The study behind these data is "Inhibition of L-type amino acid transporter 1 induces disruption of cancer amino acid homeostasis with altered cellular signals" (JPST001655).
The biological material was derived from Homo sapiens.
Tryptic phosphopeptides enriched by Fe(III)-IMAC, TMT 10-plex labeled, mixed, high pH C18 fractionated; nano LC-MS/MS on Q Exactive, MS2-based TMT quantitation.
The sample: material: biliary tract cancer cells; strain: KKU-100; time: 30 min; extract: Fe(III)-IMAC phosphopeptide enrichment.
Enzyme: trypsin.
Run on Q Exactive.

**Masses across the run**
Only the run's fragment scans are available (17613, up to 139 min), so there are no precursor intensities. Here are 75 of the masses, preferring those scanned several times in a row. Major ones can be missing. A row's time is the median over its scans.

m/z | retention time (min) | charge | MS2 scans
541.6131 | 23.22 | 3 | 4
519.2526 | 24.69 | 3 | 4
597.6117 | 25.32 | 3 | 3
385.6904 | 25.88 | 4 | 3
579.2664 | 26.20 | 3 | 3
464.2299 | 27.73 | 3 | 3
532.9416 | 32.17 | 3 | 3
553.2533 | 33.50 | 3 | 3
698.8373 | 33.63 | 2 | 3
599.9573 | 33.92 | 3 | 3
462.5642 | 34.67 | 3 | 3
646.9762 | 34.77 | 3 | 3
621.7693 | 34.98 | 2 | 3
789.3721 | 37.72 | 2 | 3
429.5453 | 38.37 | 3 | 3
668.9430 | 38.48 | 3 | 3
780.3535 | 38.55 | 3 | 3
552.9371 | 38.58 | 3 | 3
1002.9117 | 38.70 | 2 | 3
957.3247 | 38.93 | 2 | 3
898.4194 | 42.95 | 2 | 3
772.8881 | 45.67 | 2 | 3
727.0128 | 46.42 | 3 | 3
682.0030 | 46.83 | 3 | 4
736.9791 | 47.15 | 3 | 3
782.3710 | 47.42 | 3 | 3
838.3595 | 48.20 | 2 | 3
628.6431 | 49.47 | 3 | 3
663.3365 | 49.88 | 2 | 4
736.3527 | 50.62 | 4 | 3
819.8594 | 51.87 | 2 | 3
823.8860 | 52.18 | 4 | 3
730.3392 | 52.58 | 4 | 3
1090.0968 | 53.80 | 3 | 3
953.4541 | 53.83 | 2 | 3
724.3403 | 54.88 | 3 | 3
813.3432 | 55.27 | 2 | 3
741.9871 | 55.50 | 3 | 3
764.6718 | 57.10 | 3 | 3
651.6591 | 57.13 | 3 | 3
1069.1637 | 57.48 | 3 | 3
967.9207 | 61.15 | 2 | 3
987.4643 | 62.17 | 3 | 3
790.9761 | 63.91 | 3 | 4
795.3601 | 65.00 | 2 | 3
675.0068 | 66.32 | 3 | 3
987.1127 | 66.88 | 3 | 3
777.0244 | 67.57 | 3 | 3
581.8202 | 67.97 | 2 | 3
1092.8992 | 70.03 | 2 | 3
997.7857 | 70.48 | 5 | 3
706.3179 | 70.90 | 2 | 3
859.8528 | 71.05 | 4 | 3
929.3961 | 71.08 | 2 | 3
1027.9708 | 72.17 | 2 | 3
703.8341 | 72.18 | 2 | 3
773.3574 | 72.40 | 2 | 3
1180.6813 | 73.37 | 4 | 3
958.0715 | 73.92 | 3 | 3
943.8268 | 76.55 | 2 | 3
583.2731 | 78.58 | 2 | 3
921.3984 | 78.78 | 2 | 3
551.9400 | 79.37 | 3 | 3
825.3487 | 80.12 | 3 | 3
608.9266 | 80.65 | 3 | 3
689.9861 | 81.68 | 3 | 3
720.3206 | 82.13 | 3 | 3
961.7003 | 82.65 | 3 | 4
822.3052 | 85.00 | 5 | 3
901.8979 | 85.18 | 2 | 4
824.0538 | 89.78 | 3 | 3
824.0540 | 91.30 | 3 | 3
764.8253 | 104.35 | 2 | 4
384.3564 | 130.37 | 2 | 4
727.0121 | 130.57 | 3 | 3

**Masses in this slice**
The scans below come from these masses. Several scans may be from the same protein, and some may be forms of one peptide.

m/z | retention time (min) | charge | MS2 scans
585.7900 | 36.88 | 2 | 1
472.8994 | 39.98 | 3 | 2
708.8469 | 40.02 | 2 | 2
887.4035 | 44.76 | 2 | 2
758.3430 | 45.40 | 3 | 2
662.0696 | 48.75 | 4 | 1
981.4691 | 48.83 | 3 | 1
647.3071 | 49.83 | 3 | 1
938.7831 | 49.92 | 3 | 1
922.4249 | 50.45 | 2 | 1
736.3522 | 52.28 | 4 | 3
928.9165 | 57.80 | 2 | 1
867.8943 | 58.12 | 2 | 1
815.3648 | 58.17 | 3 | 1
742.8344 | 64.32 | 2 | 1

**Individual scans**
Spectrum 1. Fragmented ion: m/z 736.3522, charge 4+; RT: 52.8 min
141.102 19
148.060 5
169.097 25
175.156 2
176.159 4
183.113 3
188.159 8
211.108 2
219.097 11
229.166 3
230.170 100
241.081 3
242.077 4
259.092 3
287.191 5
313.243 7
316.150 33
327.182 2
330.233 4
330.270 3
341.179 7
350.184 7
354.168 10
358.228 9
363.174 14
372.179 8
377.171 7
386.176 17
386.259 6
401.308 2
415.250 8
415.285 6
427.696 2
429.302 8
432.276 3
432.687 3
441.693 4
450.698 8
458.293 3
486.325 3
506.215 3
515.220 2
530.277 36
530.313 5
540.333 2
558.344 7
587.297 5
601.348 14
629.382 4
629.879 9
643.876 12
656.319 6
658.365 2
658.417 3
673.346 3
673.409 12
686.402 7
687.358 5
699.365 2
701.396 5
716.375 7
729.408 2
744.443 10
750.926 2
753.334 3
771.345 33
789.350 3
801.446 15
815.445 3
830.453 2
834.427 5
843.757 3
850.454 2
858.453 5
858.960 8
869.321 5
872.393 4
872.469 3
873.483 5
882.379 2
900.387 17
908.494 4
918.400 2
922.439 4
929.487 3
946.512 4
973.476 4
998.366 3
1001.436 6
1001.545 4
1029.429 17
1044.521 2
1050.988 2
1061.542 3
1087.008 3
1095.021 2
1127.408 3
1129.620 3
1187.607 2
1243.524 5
Sequence: [TMT6plex]-GAGDGS[Phospho]DEEVDGK[TMT6plex]ADGAEAK[TMT6plex]PAE (confidence 99%)
From: Myosin-9 (MYH9, P35579)
Matched peaks:
- y1 +E, 148.060
- y2 +A, 219.097
- y3 +P, 316.150
- y4 +K[TMT6plex], 673.409
- y5 +A, 744.443
- y6 +E, 873.483
- y8 +GA, 1001.545
- y10 +AD, 1187.607
- y12++ +GK[TMT6plex], 801.446
- y13++ +D, 858.960
- y14++ +V, 908.494
- b1 +[TMT6plex]-G, 287.191
- b2 +A, 358.228
- b3 +G, 415.250
- b4 +D, 530.277
- b5 +G, 587.297
- b7 +S[Phospho]D, 869.321
- b8 +E, 998.366
- b9 +E, 1127.408
- y13-NH3++, 850.454
- b6-H3PO4, 656.319
- b7-H3PO4, 771.345
- b8-H3PO4, 900.387
- b9-H3PO4, 1029.429
- b11-H3PO4, 1243.524
- b15-H3PO4++, 922.439
- b18-H3PO4++, 1050.988
- a2, 330.233
- int. GK[TMT6plex]A, 486.325
- int. DGK[TMT6plex], 530.313
- int. EAK[TMT6plex]-H2O, 540.333
- int. EAK[TMT6plex], 558.344
- int. DGK[TMT6plex]A, 601.348
- int. VDGK[TMT6plex], 629.382
- whole tag, 230.170

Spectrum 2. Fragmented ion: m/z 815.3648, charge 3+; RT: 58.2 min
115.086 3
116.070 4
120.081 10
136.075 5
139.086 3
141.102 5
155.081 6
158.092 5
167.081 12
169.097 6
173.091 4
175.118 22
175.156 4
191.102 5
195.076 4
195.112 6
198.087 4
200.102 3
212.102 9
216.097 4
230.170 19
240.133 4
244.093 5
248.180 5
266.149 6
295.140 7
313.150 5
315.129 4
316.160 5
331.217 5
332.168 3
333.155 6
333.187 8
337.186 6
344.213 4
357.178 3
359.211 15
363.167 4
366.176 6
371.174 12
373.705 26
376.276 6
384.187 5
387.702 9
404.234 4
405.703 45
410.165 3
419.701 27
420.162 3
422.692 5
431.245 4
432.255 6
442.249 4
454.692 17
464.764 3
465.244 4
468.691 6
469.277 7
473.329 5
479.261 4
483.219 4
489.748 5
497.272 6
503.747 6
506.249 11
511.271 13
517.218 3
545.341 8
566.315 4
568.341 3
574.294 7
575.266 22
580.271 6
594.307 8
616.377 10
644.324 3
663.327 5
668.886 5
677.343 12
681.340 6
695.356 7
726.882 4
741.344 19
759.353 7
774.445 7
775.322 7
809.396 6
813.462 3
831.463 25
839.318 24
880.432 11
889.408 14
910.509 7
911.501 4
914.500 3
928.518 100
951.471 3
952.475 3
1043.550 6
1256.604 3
Sequence: [TMT6plex]-EM[Oxidation]S[Phospho]PS[Phospho]PPAAQDPGGTALVSAR (confidence 99%)
From: Centrosomal protein of 170 kDa protein B (CEP170B, Q9Y4F5)
Matched peaks:
- y1 +R, 175.118
- y3 +SA, 333.187
- y4 +V, 432.255
- y5 +L, 545.341
- y6 +A, 616.377
- y8 +GT, 774.445
- y9 +G, 831.463
- y10 +P, 928.518
- y10++, 464.764
- y11 +D, 1043.550
- b1 +[TMT6plex]-E, 359.211
- b2 +M[Oxidation], 506.249
- y1-NH3, 158.092
- y3-NH3, 316.160
- y9-H2O, 813.462
- y10-H2O, 910.509
- y10-NH3, 911.501
- b2-CH4SO, 442.249
- b3-H3PO4, 575.266
- b5-H3PO4, 839.318
- a1, 331.217
- int. GGT-H2O, 198.087
- int. PGG, 212.102
- int. GGT, 216.097
- int. PAA, 240.133
- int. PPA, 266.149
- int. PGGT, 313.150
- int. AQD, 315.129
- int. PPAA, 337.186
- int. PGGTA, 384.187
- int. PPAAQ, 465.244
- int. PAAQD, 483.219
- int. PGGTAL, 497.272
- int. PPAAQD, 580.271
- whole tag, 230.170

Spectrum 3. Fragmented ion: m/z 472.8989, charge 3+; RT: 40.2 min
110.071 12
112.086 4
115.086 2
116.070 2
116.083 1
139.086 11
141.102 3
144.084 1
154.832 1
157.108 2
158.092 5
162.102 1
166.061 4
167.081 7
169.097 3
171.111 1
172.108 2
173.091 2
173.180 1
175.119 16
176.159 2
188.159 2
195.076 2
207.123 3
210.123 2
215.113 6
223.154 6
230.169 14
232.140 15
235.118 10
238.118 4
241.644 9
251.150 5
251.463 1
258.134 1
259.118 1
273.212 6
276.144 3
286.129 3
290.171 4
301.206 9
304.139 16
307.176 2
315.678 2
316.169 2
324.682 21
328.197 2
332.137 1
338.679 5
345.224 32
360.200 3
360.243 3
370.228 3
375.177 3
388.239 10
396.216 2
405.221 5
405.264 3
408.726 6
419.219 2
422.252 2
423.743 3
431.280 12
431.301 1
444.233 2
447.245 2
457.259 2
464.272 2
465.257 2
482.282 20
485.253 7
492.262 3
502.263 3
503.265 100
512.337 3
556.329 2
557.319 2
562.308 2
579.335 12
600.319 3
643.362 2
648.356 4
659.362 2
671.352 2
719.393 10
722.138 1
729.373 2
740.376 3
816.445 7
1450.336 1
Sequence: [TMT6plex]-ASDPAS[Phospho]PHIGR (confidence 99%)
From: Supervillin (SVIL, O95425)
Matched peaks:
- y1 +R, 175.119
- y2 +G, 232.140
- y3 +I, 345.224
- y4 +H, 482.282
- y4++, 241.644
- y5 +P, 579.335
- y5++, 290.171
- b1 +[TMT6plex]-A, 301.206
- b2 +S, 388.239
- b3 +D, 503.265
- b4 +P, 600.319
- b5 +A, 671.352
- y1-H2O, 157.108
- y1-NH3, 158.092
- y2-NH3, 215.113
- y3-NH3, 328.197
- y4-H2O, 464.272
- y4-NH3, 465.257
- y5-NH3, 562.308
- y6-H3PO4, 648.356
- y6-H3PO4++, 324.682
- y7-H3PO4, 719.393
- y7-H3PO4++, 360.200
- y8-H3PO4, 816.445
- y8-H3PO4++, 408.726
- b2-H2O, 370.228
- b3-H2O, 485.253
- b6-H3PO4, 740.376
- a1, 273.212
- a2, 360.243
- a5, 643.362
- int. PA-CO, 141.102
- int. PA, 169.097
- int. IG, 171.111
- int. PH-CO, 207.123
- int. HI-CO, 223.154
- int. PH, 235.118
- int. HI, 251.150
- int. PHIG, 405.221
- immonium H, 110.071
- immonium R-NH3, 112.086
- whole tag, 230.169

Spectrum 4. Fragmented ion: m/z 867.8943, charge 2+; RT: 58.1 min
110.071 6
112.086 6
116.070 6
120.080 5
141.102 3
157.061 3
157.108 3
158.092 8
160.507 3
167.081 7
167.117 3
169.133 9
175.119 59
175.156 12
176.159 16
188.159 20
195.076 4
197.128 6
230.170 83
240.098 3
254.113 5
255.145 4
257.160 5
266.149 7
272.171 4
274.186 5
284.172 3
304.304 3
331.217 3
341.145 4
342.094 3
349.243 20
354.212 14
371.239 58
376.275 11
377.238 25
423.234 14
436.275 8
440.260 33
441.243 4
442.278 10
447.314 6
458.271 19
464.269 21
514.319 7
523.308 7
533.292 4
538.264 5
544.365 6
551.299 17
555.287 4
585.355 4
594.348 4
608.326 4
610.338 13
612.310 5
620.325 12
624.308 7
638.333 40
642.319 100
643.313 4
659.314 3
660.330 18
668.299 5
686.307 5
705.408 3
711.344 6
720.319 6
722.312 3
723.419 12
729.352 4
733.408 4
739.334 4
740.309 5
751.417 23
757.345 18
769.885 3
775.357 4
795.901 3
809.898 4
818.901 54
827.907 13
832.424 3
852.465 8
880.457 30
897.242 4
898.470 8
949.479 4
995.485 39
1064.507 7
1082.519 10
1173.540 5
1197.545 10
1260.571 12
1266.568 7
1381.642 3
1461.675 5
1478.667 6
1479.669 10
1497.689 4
Sequence: [TMT6plex]-FSSSIEN[Deamidated]S[Phospho]DSPVR (confidence 90%)
From: Supervillin (SVIL, O95425)
Matched peaks:
- y1 +R, 175.119
- y2 +V, 274.186
- y3 +P, 371.239
- y4 +S, 458.271
- b1 +[TMT6plex]-F, 377.238
- b2 +S, 464.269
- b3 +S, 551.299
- b4 +S, 638.333
- b5 +I, 751.417
- b6 +E, 880.457
- b7 +N[Deamidated], 995.485
- y1-H2O, 157.108
- y1-NH3, 158.092
- y2-NH3, 257.160
- y3-NH3, 354.212
- y4-H2O, 440.260
- y4-NH3, 441.243
- y5-H2O, 555.287
- y6-H3PO4, 642.319
- y7-H3PO4, 757.345
- y11-H3PO4, 1173.540
- y12-H3PO4, 1260.571
- b3-H2O, 533.292
- b4-H2O, 620.325
- b5-H2O, 733.408
- b8-H3PO4, 1064.507
- b10-H3PO4, 1266.568
- a1, 349.243
- a2, 436.275
- a3, 523.308
- a4, 610.338
- a5, 723.419
- a6, 852.465
- precursor-H3PO4++, 818.901
- int. PV-CO, 169.133
- int. PV, 197.128
- immonium R-NH3, 112.086
- immonium F, 120.080
- whole tag, 230.170

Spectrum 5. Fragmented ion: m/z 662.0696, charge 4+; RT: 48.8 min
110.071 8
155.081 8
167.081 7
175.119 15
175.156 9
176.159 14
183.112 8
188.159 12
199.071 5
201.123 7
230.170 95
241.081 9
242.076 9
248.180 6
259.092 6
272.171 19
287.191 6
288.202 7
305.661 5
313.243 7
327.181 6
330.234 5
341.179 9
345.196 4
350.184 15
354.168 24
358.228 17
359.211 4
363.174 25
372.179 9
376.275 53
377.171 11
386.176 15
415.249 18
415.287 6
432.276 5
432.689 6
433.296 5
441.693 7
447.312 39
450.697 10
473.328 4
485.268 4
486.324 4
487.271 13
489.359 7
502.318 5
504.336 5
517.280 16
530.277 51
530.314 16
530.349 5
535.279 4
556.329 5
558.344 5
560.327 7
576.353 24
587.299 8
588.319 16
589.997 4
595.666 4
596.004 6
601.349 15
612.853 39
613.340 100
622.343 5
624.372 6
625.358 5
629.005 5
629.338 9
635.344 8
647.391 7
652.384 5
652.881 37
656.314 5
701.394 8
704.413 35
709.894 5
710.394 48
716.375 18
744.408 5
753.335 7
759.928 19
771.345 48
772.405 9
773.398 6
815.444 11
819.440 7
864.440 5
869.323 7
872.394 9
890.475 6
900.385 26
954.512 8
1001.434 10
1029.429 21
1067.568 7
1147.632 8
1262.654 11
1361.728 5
Compared with scan 1, the neutral mass is about 297.13 Da lighter. The peaks in common include scan 1's b1, b2, b3, b4, b5 and b7. Moved by the same mass: that scan's y4 to 376.275 (y1 here), y5 to 447.312 (y2 here), y6 to 576.353 (y3 here), y8 to 704.413 (y5 here), y10 to 890.475 (y7 here).
Sequence: [TMT6plex]-GAGDGS[Phospho]DEEVDGK[TMT6plex]ADGAEAK[TMT6plex] (confidence 99%)
From: Myosin-9 (MYH9, P35579)
Matched peaks:
- y1 +K[TMT6plex], 376.275
- y2 +A, 447.312
- y3 +E, 576.353
- y4 +A, 647.391
- y5 +G, 704.413
- y6 +D, 819.440
- y7 +A, 890.475
- y8++ +K[TMT6plex], 624.372
- y9++ +G, 652.881
- y10++ +D, 710.394
- y11++ +V, 759.928
- b1 +[TMT6plex]-G, 287.191
- b2 +A, 358.228
- b3 +G, 415.249
- b4 +D, 530.277
- b5 +G, 587.299
- b7 +S[Phospho]D, 869.323
- y3-H2O, 558.344
- y10-H2O++, 701.394
- y12-H2O++, 815.444
- b6-H3PO4, 656.314
- b7-H3PO4, 771.345
- b8-H3PO4, 900.385
- b9-H3PO4, 1029.429
- a2, 330.234
- int. GK[TMT6plex]A, 486.324
- int. DGK[TMT6plex], 530.314
- int. DGK[TMT6plex]A, 601.349
- whole tag, 230.170

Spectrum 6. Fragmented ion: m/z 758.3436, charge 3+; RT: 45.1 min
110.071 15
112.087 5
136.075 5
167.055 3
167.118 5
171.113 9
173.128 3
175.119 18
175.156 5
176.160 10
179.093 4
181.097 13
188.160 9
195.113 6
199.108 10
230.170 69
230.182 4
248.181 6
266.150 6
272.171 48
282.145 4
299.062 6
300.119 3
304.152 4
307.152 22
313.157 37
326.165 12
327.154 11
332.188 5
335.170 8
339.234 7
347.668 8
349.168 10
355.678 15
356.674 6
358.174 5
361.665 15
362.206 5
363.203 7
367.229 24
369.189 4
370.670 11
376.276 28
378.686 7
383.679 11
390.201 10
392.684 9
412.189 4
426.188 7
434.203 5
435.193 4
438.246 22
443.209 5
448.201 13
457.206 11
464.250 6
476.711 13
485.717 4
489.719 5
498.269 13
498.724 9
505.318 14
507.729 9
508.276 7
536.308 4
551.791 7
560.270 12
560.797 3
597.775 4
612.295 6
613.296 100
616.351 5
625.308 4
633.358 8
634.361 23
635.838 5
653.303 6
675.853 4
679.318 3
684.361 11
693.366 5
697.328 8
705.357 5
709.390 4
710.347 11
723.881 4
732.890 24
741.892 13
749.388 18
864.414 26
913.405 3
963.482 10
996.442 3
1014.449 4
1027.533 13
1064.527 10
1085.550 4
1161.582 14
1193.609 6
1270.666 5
Sequence: [TMT6plex]-C[Carbamidomethyl]TS[Phospho]HSETPTVDDEEK[TMT6plex] (confidence 60%); [TMT6plex]-C[Carbamidomethyl]T[Phospho]SHSETPTVDDEEK[TMT6plex] (confidence 25%); [TMT6plex]-C[Carbamidomethyl]TSHS[Phospho]ETPTVDDEEK[TMT6plex] (confidence 15%)
From: Supervillin (SVIL, O95425)
Matched peaks for the first candidate:
- y1 +K[TMT6plex], 376.276
- y2 +E, 505.318
- y3 +E, 634.361
- y4 +D, 749.388
- y5 +D, 864.414
- y6 +V, 963.482
- y7 +T, 1064.527
- y8 +P, 1161.582
- b1 +[TMT6plex]-C[Carbamidomethyl], 390.201
- y3-H2O, 616.351
- b3-H3PO4, 560.270
- b4-H3PO4, 697.328
- b4-H3PO4++, 349.168
- b5-H3PO4++, 392.684
- b6-H3PO4, 913.405
- b6-H3PO4++, 457.206
- b7-H3PO4, 1014.449
- b7-H3PO4++, 507.729
- a1, 362.206
- immonium H, 110.071
- whole tag, 230.170

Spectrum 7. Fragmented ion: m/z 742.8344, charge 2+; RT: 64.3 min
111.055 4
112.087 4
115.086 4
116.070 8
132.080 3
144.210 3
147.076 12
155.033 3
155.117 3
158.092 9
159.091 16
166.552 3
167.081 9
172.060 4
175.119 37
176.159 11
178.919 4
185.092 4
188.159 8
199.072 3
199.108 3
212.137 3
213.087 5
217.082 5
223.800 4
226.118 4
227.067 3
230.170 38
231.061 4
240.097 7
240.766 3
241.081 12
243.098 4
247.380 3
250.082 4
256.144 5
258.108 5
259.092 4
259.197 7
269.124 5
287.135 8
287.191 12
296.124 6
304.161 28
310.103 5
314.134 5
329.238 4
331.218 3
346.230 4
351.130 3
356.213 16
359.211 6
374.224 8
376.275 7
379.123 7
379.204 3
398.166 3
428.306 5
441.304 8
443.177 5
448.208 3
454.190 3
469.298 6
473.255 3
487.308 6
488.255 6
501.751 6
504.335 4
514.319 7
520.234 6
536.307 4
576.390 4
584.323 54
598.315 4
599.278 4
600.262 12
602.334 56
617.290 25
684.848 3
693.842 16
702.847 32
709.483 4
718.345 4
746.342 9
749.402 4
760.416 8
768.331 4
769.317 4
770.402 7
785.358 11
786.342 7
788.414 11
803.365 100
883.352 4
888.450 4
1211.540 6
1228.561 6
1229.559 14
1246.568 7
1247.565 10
Sequence: [TMT6plex]-GS[Phospho]LDWPSEER (confidence 99%)
From: Centrosomal protein of 170 kDa protein B (CEP170B, Q9Y4F5)
Matched peaks:
- y1 +R, 175.119
- y2 +E, 304.161
- y4 +SE, 520.234
- y5 +P, 617.290
- y6 +W, 803.365
- b1 +[TMT6plex]-G, 287.191
- b2 +S[Phospho], 454.190
- y1-NH3, 158.092
- y2-NH3, 287.135
- y5-H2O, 599.278
- y5-NH3, 600.262
- y6-H2O, 785.358
- y6-NH3, 786.342
- b2-H3PO4, 356.213
- b3-H3PO4, 469.298
- b4-H3PO4, 584.323
- b5-H3PO4, 770.402
- a1, 259.197
- precursor-H3PO4++, 693.842
- int. PS-H2O, 167.081
- int. PS, 185.092
- int. SE-H2O, 199.072
- int. SE, 217.082
- int. EE-H2O, 241.081
- int. EE, 259.092
- int. PSE-H2O, 296.124
- int. PSE, 314.134
- int. PSEE, 443.177
- immonium R-NH3, 112.087
- immonium W, 159.091
- whole tag, 230.170

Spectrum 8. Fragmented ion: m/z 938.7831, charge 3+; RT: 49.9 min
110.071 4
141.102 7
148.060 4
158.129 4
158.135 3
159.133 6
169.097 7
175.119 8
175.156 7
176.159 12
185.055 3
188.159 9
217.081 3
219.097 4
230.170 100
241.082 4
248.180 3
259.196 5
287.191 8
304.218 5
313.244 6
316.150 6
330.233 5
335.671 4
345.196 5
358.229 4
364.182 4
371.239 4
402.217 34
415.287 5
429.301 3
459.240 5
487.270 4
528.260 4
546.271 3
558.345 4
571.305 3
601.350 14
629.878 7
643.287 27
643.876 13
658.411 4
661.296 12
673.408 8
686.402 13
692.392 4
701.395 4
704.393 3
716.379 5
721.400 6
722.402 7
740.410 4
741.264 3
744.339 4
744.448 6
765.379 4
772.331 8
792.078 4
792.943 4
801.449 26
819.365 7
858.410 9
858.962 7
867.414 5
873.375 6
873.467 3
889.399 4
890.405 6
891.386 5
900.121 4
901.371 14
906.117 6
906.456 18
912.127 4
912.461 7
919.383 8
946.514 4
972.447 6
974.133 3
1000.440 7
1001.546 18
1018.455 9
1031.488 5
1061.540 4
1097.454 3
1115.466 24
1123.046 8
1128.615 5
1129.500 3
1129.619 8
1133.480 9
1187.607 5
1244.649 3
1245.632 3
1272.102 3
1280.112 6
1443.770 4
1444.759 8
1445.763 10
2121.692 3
Compared with scan 1, the neutral mass is about 128.05 Da lighter. The peaks in common include that scan's y2, y3, y4, y5, y8, y10, y12++ and y13++. Moved by the same mass: that scan's b4 to 402.217 (b2 here), b5 to 459.240 (b3 here), b7 to 741.264 (b5 here).
Sequence: [TMT6plex]-GDGS[Phospho]DEEVDGK[TMT6plex]ADGAEAK[TMT6plex]PAE (confidence 99%)
From: Myosin-9 (MYH9, P35579)
Matched peaks:
- y1 +E, 148.060
- y2 +A, 219.097
- y3 +P, 316.150
- y4 +K[TMT6plex], 673.408
- y5 +A, 744.448
- y8 +GAE, 1001.546
- y10 +AD, 1187.607
- y12++ +GK[TMT6plex], 801.449
- y13++ +D, 858.962
- b1 +[TMT6plex]-G, 287.191
- b2 +D, 402.217
- b3 +G, 459.240
- b5 +S[Phospho]D, 741.264
- b4-H3PO4, 528.260
- b5-H3PO4, 643.287
- b6-H3PO4, 772.331
- b7-H3PO4, 901.371
- b8-H3PO4, 1000.440
- b9-H3PO4, 1115.466
- b11-H3PO4++, 765.379
- b13-H3PO4++, 858.410
- a1, 259.196
- precursor-H3PO4+++, 906.117
- int. EAK[TMT6plex], 558.345
- int. DGK[TMT6plex]A, 601.350
- whole tag, 230.170
- precursor-H3PO4+++ M+1, 906.456

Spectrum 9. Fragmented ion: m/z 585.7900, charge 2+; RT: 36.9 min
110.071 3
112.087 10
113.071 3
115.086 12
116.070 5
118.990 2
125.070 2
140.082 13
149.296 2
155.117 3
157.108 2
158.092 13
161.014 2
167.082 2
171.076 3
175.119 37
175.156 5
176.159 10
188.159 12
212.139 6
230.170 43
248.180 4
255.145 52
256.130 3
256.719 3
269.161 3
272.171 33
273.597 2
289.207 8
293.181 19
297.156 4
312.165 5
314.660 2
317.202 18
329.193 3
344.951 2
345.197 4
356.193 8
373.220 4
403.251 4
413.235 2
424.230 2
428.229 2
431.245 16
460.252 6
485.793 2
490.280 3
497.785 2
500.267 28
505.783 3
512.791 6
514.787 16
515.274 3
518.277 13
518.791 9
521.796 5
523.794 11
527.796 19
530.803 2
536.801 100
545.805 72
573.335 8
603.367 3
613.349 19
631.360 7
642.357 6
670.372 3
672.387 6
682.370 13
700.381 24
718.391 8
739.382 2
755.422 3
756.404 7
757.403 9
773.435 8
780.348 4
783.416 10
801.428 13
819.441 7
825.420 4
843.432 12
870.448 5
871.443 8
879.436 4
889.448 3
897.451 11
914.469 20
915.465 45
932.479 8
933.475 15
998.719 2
Sequence: [TMT6plex]-SNS[Phospho]LSTPR (confidence 90%); [TMT6plex]-SNSLS[Phospho]TPR (confidence 10%)
From: Centrosomal protein of 170 kDa protein B (CEP170B, Q9Y4F5)
Matched peaks for the first candidate:
- y1 +R, 175.119
- y2 +P, 272.171
- y3 +T, 373.220
- y4 +S, 460.252
- y5 +L, 573.335
- b1 +[TMT6plex]-S, 317.202
- b2 +N, 431.245
- y1-H2O, 157.108
- y1-NH3, 158.092
- y2-NH3, 255.145
- y3-NH3, 356.193
- y6-H3PO4, 642.357
- y7-H3PO4, 756.404
- b2-H2O, 413.235
- b3-H3PO4, 500.267
- b4-H3PO4, 613.349
- b5-H3PO4, 700.381
- b5-H2O, 780.348
- b6-H3PO4, 801.428
- a1, 289.207
- a2, 403.251
- precursor-H3PO4++, 536.801
- immonium R-NH3, 112.087
- whole tag, 230.170

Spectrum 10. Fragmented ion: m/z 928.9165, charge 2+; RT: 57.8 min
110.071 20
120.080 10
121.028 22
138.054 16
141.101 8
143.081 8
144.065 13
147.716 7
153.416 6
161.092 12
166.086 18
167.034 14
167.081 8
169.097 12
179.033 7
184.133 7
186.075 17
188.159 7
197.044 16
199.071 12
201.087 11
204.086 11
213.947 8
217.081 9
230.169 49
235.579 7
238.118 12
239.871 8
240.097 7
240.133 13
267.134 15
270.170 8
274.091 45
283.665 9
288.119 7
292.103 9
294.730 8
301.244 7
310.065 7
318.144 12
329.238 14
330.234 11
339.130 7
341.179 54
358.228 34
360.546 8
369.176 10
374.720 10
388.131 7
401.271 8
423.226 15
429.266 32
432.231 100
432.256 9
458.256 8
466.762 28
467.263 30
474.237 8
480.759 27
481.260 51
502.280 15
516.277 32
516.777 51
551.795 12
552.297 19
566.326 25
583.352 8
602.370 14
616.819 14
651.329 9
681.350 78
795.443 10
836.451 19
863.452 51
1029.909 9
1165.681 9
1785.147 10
Sequence: [TMT6plex]-QAHDLS[Phospho]PAAESSSTF (confidence 99%)
From: Supervillin (SVIL, O95425)
Matched peaks:
- y1 +F, 166.086
- y2 +T, 267.134
- b1 +[TMT6plex]-Q, 358.228
- b2 +A, 429.266
- b3 +H, 566.326
- b4 +D, 681.350
- b6-H3PO4, 863.452
- b7-H3PO4++, 480.759
- b8-H3PO4++, 516.277
- b9-H3PO4++, 551.795
- a1, 330.234
- a2, 401.271
- int. PAA, 240.133
- int. AES, 288.119
- int. PAAE, 369.176
- immonium H, 110.071
- immonium F, 120.080
- whole tag, 230.169

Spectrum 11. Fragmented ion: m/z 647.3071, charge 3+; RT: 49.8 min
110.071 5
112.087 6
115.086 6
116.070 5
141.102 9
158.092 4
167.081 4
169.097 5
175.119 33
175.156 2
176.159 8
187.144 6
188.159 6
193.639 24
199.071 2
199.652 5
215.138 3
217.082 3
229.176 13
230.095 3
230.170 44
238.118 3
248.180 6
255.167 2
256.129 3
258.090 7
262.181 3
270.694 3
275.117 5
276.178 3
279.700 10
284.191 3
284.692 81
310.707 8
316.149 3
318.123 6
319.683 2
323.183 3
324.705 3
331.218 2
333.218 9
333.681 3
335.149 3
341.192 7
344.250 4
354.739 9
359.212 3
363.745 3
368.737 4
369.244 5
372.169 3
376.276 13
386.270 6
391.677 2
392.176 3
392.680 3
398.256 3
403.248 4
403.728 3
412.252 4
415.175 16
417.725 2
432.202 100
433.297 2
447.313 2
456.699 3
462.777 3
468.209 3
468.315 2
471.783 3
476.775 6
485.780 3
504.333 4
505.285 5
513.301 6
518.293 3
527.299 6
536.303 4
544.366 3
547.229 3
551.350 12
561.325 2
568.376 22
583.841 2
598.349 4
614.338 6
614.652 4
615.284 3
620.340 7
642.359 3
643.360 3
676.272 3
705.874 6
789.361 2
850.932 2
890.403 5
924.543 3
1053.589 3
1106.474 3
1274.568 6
Sequence: [TMT6plex]-RVT[Phospho]PASETLEDPC[Carbamidomethyl]R (confidence 99%)
From: Transforming acidic coiled-coil-containing protein 3 (TACC3, Q9Y6A5)
Matched peaks:
- y1 +R, 175.119
- y2 +C[Carbamidomethyl], 335.149
- y3 +P, 432.202
- y4 +D, 547.229
- y5 +E, 676.272
- y6 +L, 789.361
- y7 +T, 890.403
- y9 +SE, 1106.474
- y11 +PA, 1274.568
- b1 +[TMT6plex]-R, 386.270
- b1++, 193.639
- b3++ +VT[Phospho], 333.681
- b5++ +PA, 417.725
- y1-NH3, 158.092
- y2-NH3, 318.123
- y3-NH3, 415.175
- b2-NH3, 468.315
- b3-H3PO4, 568.376
- b3-H3PO4++, 284.692
- b4-H3PO4++, 333.218
- b5-H3PO4++, 368.737
- b6-H3PO4++, 412.252
- b7-H3PO4++, 476.775
- b8-H3PO4, 1053.589
- b8-H3PO4++, 527.299
- b9-H3PO4++, 583.841
- b11-H3PO4++, 705.874
- precursor-H3PO4+++, 614.652
- int. PA-CO, 141.102
- int. PA, 169.097
- int. TL-CO, 187.144
- int. SE-H2O, 199.071
- int. TL, 215.138
- int. SE, 217.082
- int. PC[Carbamidomethyl]-CO, 230.095
- int. PAS-H2O, 238.118
- int. PAS, 256.129
- int. PC[Carbamidomethyl], 258.090
- immonium R-NH3, 112.087
- whole tag, 230.170

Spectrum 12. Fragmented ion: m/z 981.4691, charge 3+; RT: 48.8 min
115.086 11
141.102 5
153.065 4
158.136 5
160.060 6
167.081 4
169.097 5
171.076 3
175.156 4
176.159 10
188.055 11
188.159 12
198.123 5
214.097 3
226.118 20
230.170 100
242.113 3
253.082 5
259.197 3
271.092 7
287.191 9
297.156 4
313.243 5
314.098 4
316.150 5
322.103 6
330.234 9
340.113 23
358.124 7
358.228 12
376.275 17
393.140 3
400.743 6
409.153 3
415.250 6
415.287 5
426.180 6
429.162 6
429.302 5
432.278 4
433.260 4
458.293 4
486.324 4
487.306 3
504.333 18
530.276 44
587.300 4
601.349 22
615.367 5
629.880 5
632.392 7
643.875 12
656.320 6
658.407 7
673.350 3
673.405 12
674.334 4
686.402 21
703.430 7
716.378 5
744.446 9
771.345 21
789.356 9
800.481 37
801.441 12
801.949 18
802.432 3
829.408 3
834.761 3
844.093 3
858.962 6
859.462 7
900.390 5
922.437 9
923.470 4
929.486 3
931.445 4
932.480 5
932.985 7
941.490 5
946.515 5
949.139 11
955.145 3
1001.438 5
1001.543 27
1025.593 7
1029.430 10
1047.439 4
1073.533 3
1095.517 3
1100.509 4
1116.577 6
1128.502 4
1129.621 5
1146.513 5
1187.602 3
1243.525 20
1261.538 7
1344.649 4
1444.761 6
The same neutral mass as scan 1, in a different charge state, but 4 min earlier. Shared peaks include scan 1's b5, y3, y4, y5, y8, y10, y12++ and y13++.
Sequence: [TMT6plex]-GAGDGS[Phospho]DEEVDGK[TMT6plex]ADGAEAK[TMT6plex]PAE (confidence 99%)
From: Myosin-9 (MYH9, P35579)
Matched peaks:
- y3 +PAE, 316.150
- y4 +K[TMT6plex], 673.405
- y5 +A, 744.446
- y8 +GAE, 1001.543
- y9 +D, 1116.577
- y10 +A, 1187.602
- y12++ +GK[TMT6plex], 801.441
- y13++ +D, 858.962
- b1 +[TMT6plex]-G, 287.191
- b2 +A, 358.228
- b3 +G, 415.250
- b4 +D, 530.276
- b5 +G, 587.300
- b6-H3PO4, 656.320
- b7-H3PO4, 771.345
- b8-H3PO4, 900.390
- b9-H3PO4, 1029.430
- b10-H3PO4, 1128.502
- b11-H3PO4, 1243.525
- b13-H3PO4++, 829.408
- b15-H3PO4++, 922.437
- a1, 259.197
- a2, 330.234
- int. GK[TMT6plex]A, 486.324
- int. DGK[TMT6plex]A, 601.349
- whole tag, 230.170
- y12++ M+1, 801.949
- y13++ M+1, 859.462

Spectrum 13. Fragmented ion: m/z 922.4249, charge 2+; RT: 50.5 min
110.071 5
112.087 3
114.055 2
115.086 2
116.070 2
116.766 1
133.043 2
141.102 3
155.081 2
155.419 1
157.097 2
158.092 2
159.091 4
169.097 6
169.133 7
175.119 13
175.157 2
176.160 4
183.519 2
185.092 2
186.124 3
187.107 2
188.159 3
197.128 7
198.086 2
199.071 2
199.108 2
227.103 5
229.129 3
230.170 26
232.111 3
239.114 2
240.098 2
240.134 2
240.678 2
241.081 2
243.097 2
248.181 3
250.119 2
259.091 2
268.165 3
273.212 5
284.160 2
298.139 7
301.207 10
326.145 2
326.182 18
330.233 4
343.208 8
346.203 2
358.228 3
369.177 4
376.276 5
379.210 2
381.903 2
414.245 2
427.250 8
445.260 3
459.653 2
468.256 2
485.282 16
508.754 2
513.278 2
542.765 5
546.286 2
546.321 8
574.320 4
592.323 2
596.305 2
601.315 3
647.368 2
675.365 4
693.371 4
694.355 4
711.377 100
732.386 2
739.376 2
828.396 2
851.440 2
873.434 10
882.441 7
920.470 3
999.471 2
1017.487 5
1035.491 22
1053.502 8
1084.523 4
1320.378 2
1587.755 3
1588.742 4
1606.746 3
Sequence: [TMT6plex]-AGSFTGTS[Phospho]DPEAAPAR (confidence 90%); [TMT6plex]-AGSFTGT[Phospho]SDPEAAPAR (confidence 5%)
From: Centrosomal protein of 170 kDa protein B (CEP170B, Q9Y4F5)
Matched peaks for the first candidate:
- y1 +R, 175.119
- y3 +PA, 343.208
- y4 +A, 414.245
- y5 +A, 485.282
- y7 +PE, 711.377
- b1 +[TMT6plex]-A, 301.207
- b2 +G, 358.228
- b3 +S, 445.260
- b4 +F, 592.323
- b5 +T, 693.371
- b7 +GT, 851.440
- y1-NH3, 158.092
- y2-NH3, 229.129
- y3-NH3, 326.182
- y5-NH3, 468.256
- y7-NH3, 694.355
- y11-H3PO4, 1053.502
- b3-H2O, 427.250
- b4-H2O, 574.320
- b5-H2O, 675.365
- b6-H2O, 732.386
- b8-H3PO4, 920.470
- b9-H3PO4, 1035.491
- a1, 273.212
- a2, 330.233
- precursor-H3PO4++, 873.434
- int. AP-CO, 141.102
- int. AP, 169.097
- int. PE-CO, 199.108
- int. PE, 227.103
- int. AAP, 240.134
- int. PEA, 298.139
- int. PEAA, 369.177
- immonium R-NH3, 112.087
- whole tag, 230.170

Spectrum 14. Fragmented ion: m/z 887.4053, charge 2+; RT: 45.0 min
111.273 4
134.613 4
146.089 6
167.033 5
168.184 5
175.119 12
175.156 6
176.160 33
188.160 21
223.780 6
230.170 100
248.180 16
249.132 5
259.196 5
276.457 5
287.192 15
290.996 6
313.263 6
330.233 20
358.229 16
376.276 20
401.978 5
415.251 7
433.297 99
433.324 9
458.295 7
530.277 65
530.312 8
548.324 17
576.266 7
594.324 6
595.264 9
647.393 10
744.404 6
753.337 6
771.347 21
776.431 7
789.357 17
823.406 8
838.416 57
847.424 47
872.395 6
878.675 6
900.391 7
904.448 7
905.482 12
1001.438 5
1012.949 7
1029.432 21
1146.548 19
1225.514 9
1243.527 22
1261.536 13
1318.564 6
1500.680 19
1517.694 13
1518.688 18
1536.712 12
Relative to scan 5, the neutral mass is about 871.45 Da lighter. The peaks in common include that scan's b1, b2, b3, b4 and y1.
Sequence: [TMT6plex]-GAGDGS[Phospho]DEEVDGK[TMT6plex] (confidence 99%)
From: Myosin-9 (MYH9, P35579)
Matched peaks:
- y1 +K[TMT6plex], 376.276
- y2 +G, 433.297
- y3 +D, 548.324
- y4 +V, 647.393
- y5 +E, 776.431
- y6 +E, 905.482
- b1 +[TMT6plex]-G, 287.192
- b2 +A, 358.229
- b3 +G, 415.251
- b4 +D, 530.277
- y3-H2O, 530.312
- y9-H3PO4, 1146.548
- b7-H3PO4, 771.347
- b8-H3PO4, 900.391
- b9-H3PO4, 1029.432
- b11-H3PO4, 1243.527
- a1, 259.196
- a2, 330.233
- precursor-H3PO4++, 838.416
- whole tag, 230.170

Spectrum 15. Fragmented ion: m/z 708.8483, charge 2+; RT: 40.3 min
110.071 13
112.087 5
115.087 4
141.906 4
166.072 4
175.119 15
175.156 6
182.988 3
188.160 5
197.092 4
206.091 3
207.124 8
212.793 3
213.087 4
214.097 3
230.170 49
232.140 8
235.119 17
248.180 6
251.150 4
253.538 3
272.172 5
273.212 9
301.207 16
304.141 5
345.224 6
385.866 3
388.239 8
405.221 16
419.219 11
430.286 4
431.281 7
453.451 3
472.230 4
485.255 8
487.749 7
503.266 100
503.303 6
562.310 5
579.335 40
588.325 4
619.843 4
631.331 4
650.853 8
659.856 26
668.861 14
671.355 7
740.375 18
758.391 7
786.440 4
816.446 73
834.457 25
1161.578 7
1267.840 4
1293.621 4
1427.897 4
The same neutral mass as scan 3, at another charge and at about the same time. The peaks in common include that scan's b1, b2, b3, b5, y1, y2, y3 and y5.
Sequence: [TMT6plex]-ASDPAS[Phospho]PHIGR (confidence 99%)
From: Supervillin (SVIL, O95425)
Matched peaks:
- y1 +R, 175.119
- y2 +G, 232.140
- y3 +I, 345.224
- y5 +PH, 579.335
- b1 +[TMT6plex]-A, 301.207
- b2 +S, 388.239
- b3 +D, 503.266
- b5 +PA, 671.355
- y5-NH3, 562.310
- y8-H3PO4, 816.446
- b3-H2O, 485.255
- b6-H3PO4, 740.375
- b8-H3PO4++, 487.749
- a1, 273.212
- precursor-H3PO4++, 659.856
- int. PH-CO, 207.124
- int. DP, 213.087
- int. PH, 235.119
- int. HI, 251.150
- int. PHIG, 405.221
- immonium H, 110.071
- immonium R-NH3, 112.087
- whole tag, 230.170

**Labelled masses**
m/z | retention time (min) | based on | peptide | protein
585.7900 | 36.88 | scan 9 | [TMT6plex]-SNS[Phospho]LSTPR (site uncertain) | CEP170B
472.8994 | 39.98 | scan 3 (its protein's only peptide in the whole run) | [TMT6plex]-ASDPAS[Phospho]PHIGR | SVIL (rests on one peptide)
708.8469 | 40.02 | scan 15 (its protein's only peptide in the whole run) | [TMT6plex]-ASDPAS[Phospho]PHIGR | SVIL (rests on one peptide)
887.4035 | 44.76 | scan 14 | [TMT6plex]-GAGDGS[Phospho]DEEVDGK[TMT6plex] | MYH9
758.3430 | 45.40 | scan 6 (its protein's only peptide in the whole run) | [TMT6plex]-C[Carbamidomethyl]TS[Phospho]HSETPTVDDEEK[TMT6plex] (site uncertain) | SVIL (rests on one peptide)
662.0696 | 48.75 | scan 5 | [TMT6plex]-GAGDGS[Phospho]DEEVDGK[TMT6plex]ADGAEAK[TMT6plex] | MYH9
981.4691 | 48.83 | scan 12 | [TMT6plex]-GAGDGS[Phospho]DEEVDGK[TMT6plex]ADGAEAK[TMT6plex]PAE | MYH9
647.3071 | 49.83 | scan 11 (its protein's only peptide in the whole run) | [TMT6plex]-RVT[Phospho]PASETLEDPC[Carbamidomethyl]R | TACC3 (rests on one peptide)
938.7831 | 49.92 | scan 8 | [TMT6plex]-GDGS[Phospho]DEEVDGK[TMT6plex]ADGAEAK[TMT6plex]PAE | MYH9
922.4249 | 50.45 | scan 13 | [TMT6plex]-AGSFTGTS[Phospho]DPEAAPAR (site uncertain) | CEP170B
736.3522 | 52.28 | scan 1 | [TMT6plex]-GAGDGS[Phospho]DEEVDGK[TMT6plex]ADGAEAK[TMT6plex]PAE | MYH9
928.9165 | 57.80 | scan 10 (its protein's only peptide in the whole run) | [TMT6plex]-QAHDLS[Phospho]PAAESSSTF | SVIL (rests on one peptide)
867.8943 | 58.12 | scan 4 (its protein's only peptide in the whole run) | [TMT6plex]-FSSSIEN[Deamidated]S[Phospho]DSPVR | SVIL (rests on one peptide)
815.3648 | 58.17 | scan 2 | [TMT6plex]-EM[Oxidation]S[Phospho]PS[Phospho]PPAAQDPGGTALVSAR | CEP170B
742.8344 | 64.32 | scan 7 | [TMT6plex]-GS[Phospho]LDWPSEER | CEP170B

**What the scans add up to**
- Scans 1, 5, 8, 12 and 14: 4 peptides of Myosin-9 (MYH9, P35579). These scans cover residues 1938-1960 of its 1960 residues.
- Scans 2, 7, 9 and 13: 4 peptides of Centrosomal protein of 170 kDa protein B (CEP170B, Q9Y4F5). These scans cover residues 984-1004, 1039-1048, 1112-1119 and 1177-1192 of its 1589 residues.
- Scans 3, 4, 6, 10 and 15: 4 peptides of Supervillin (SVIL, O95425). These scans cover residues 45-55, 216-230, 671-685 and 911-923 of its 2214 residues.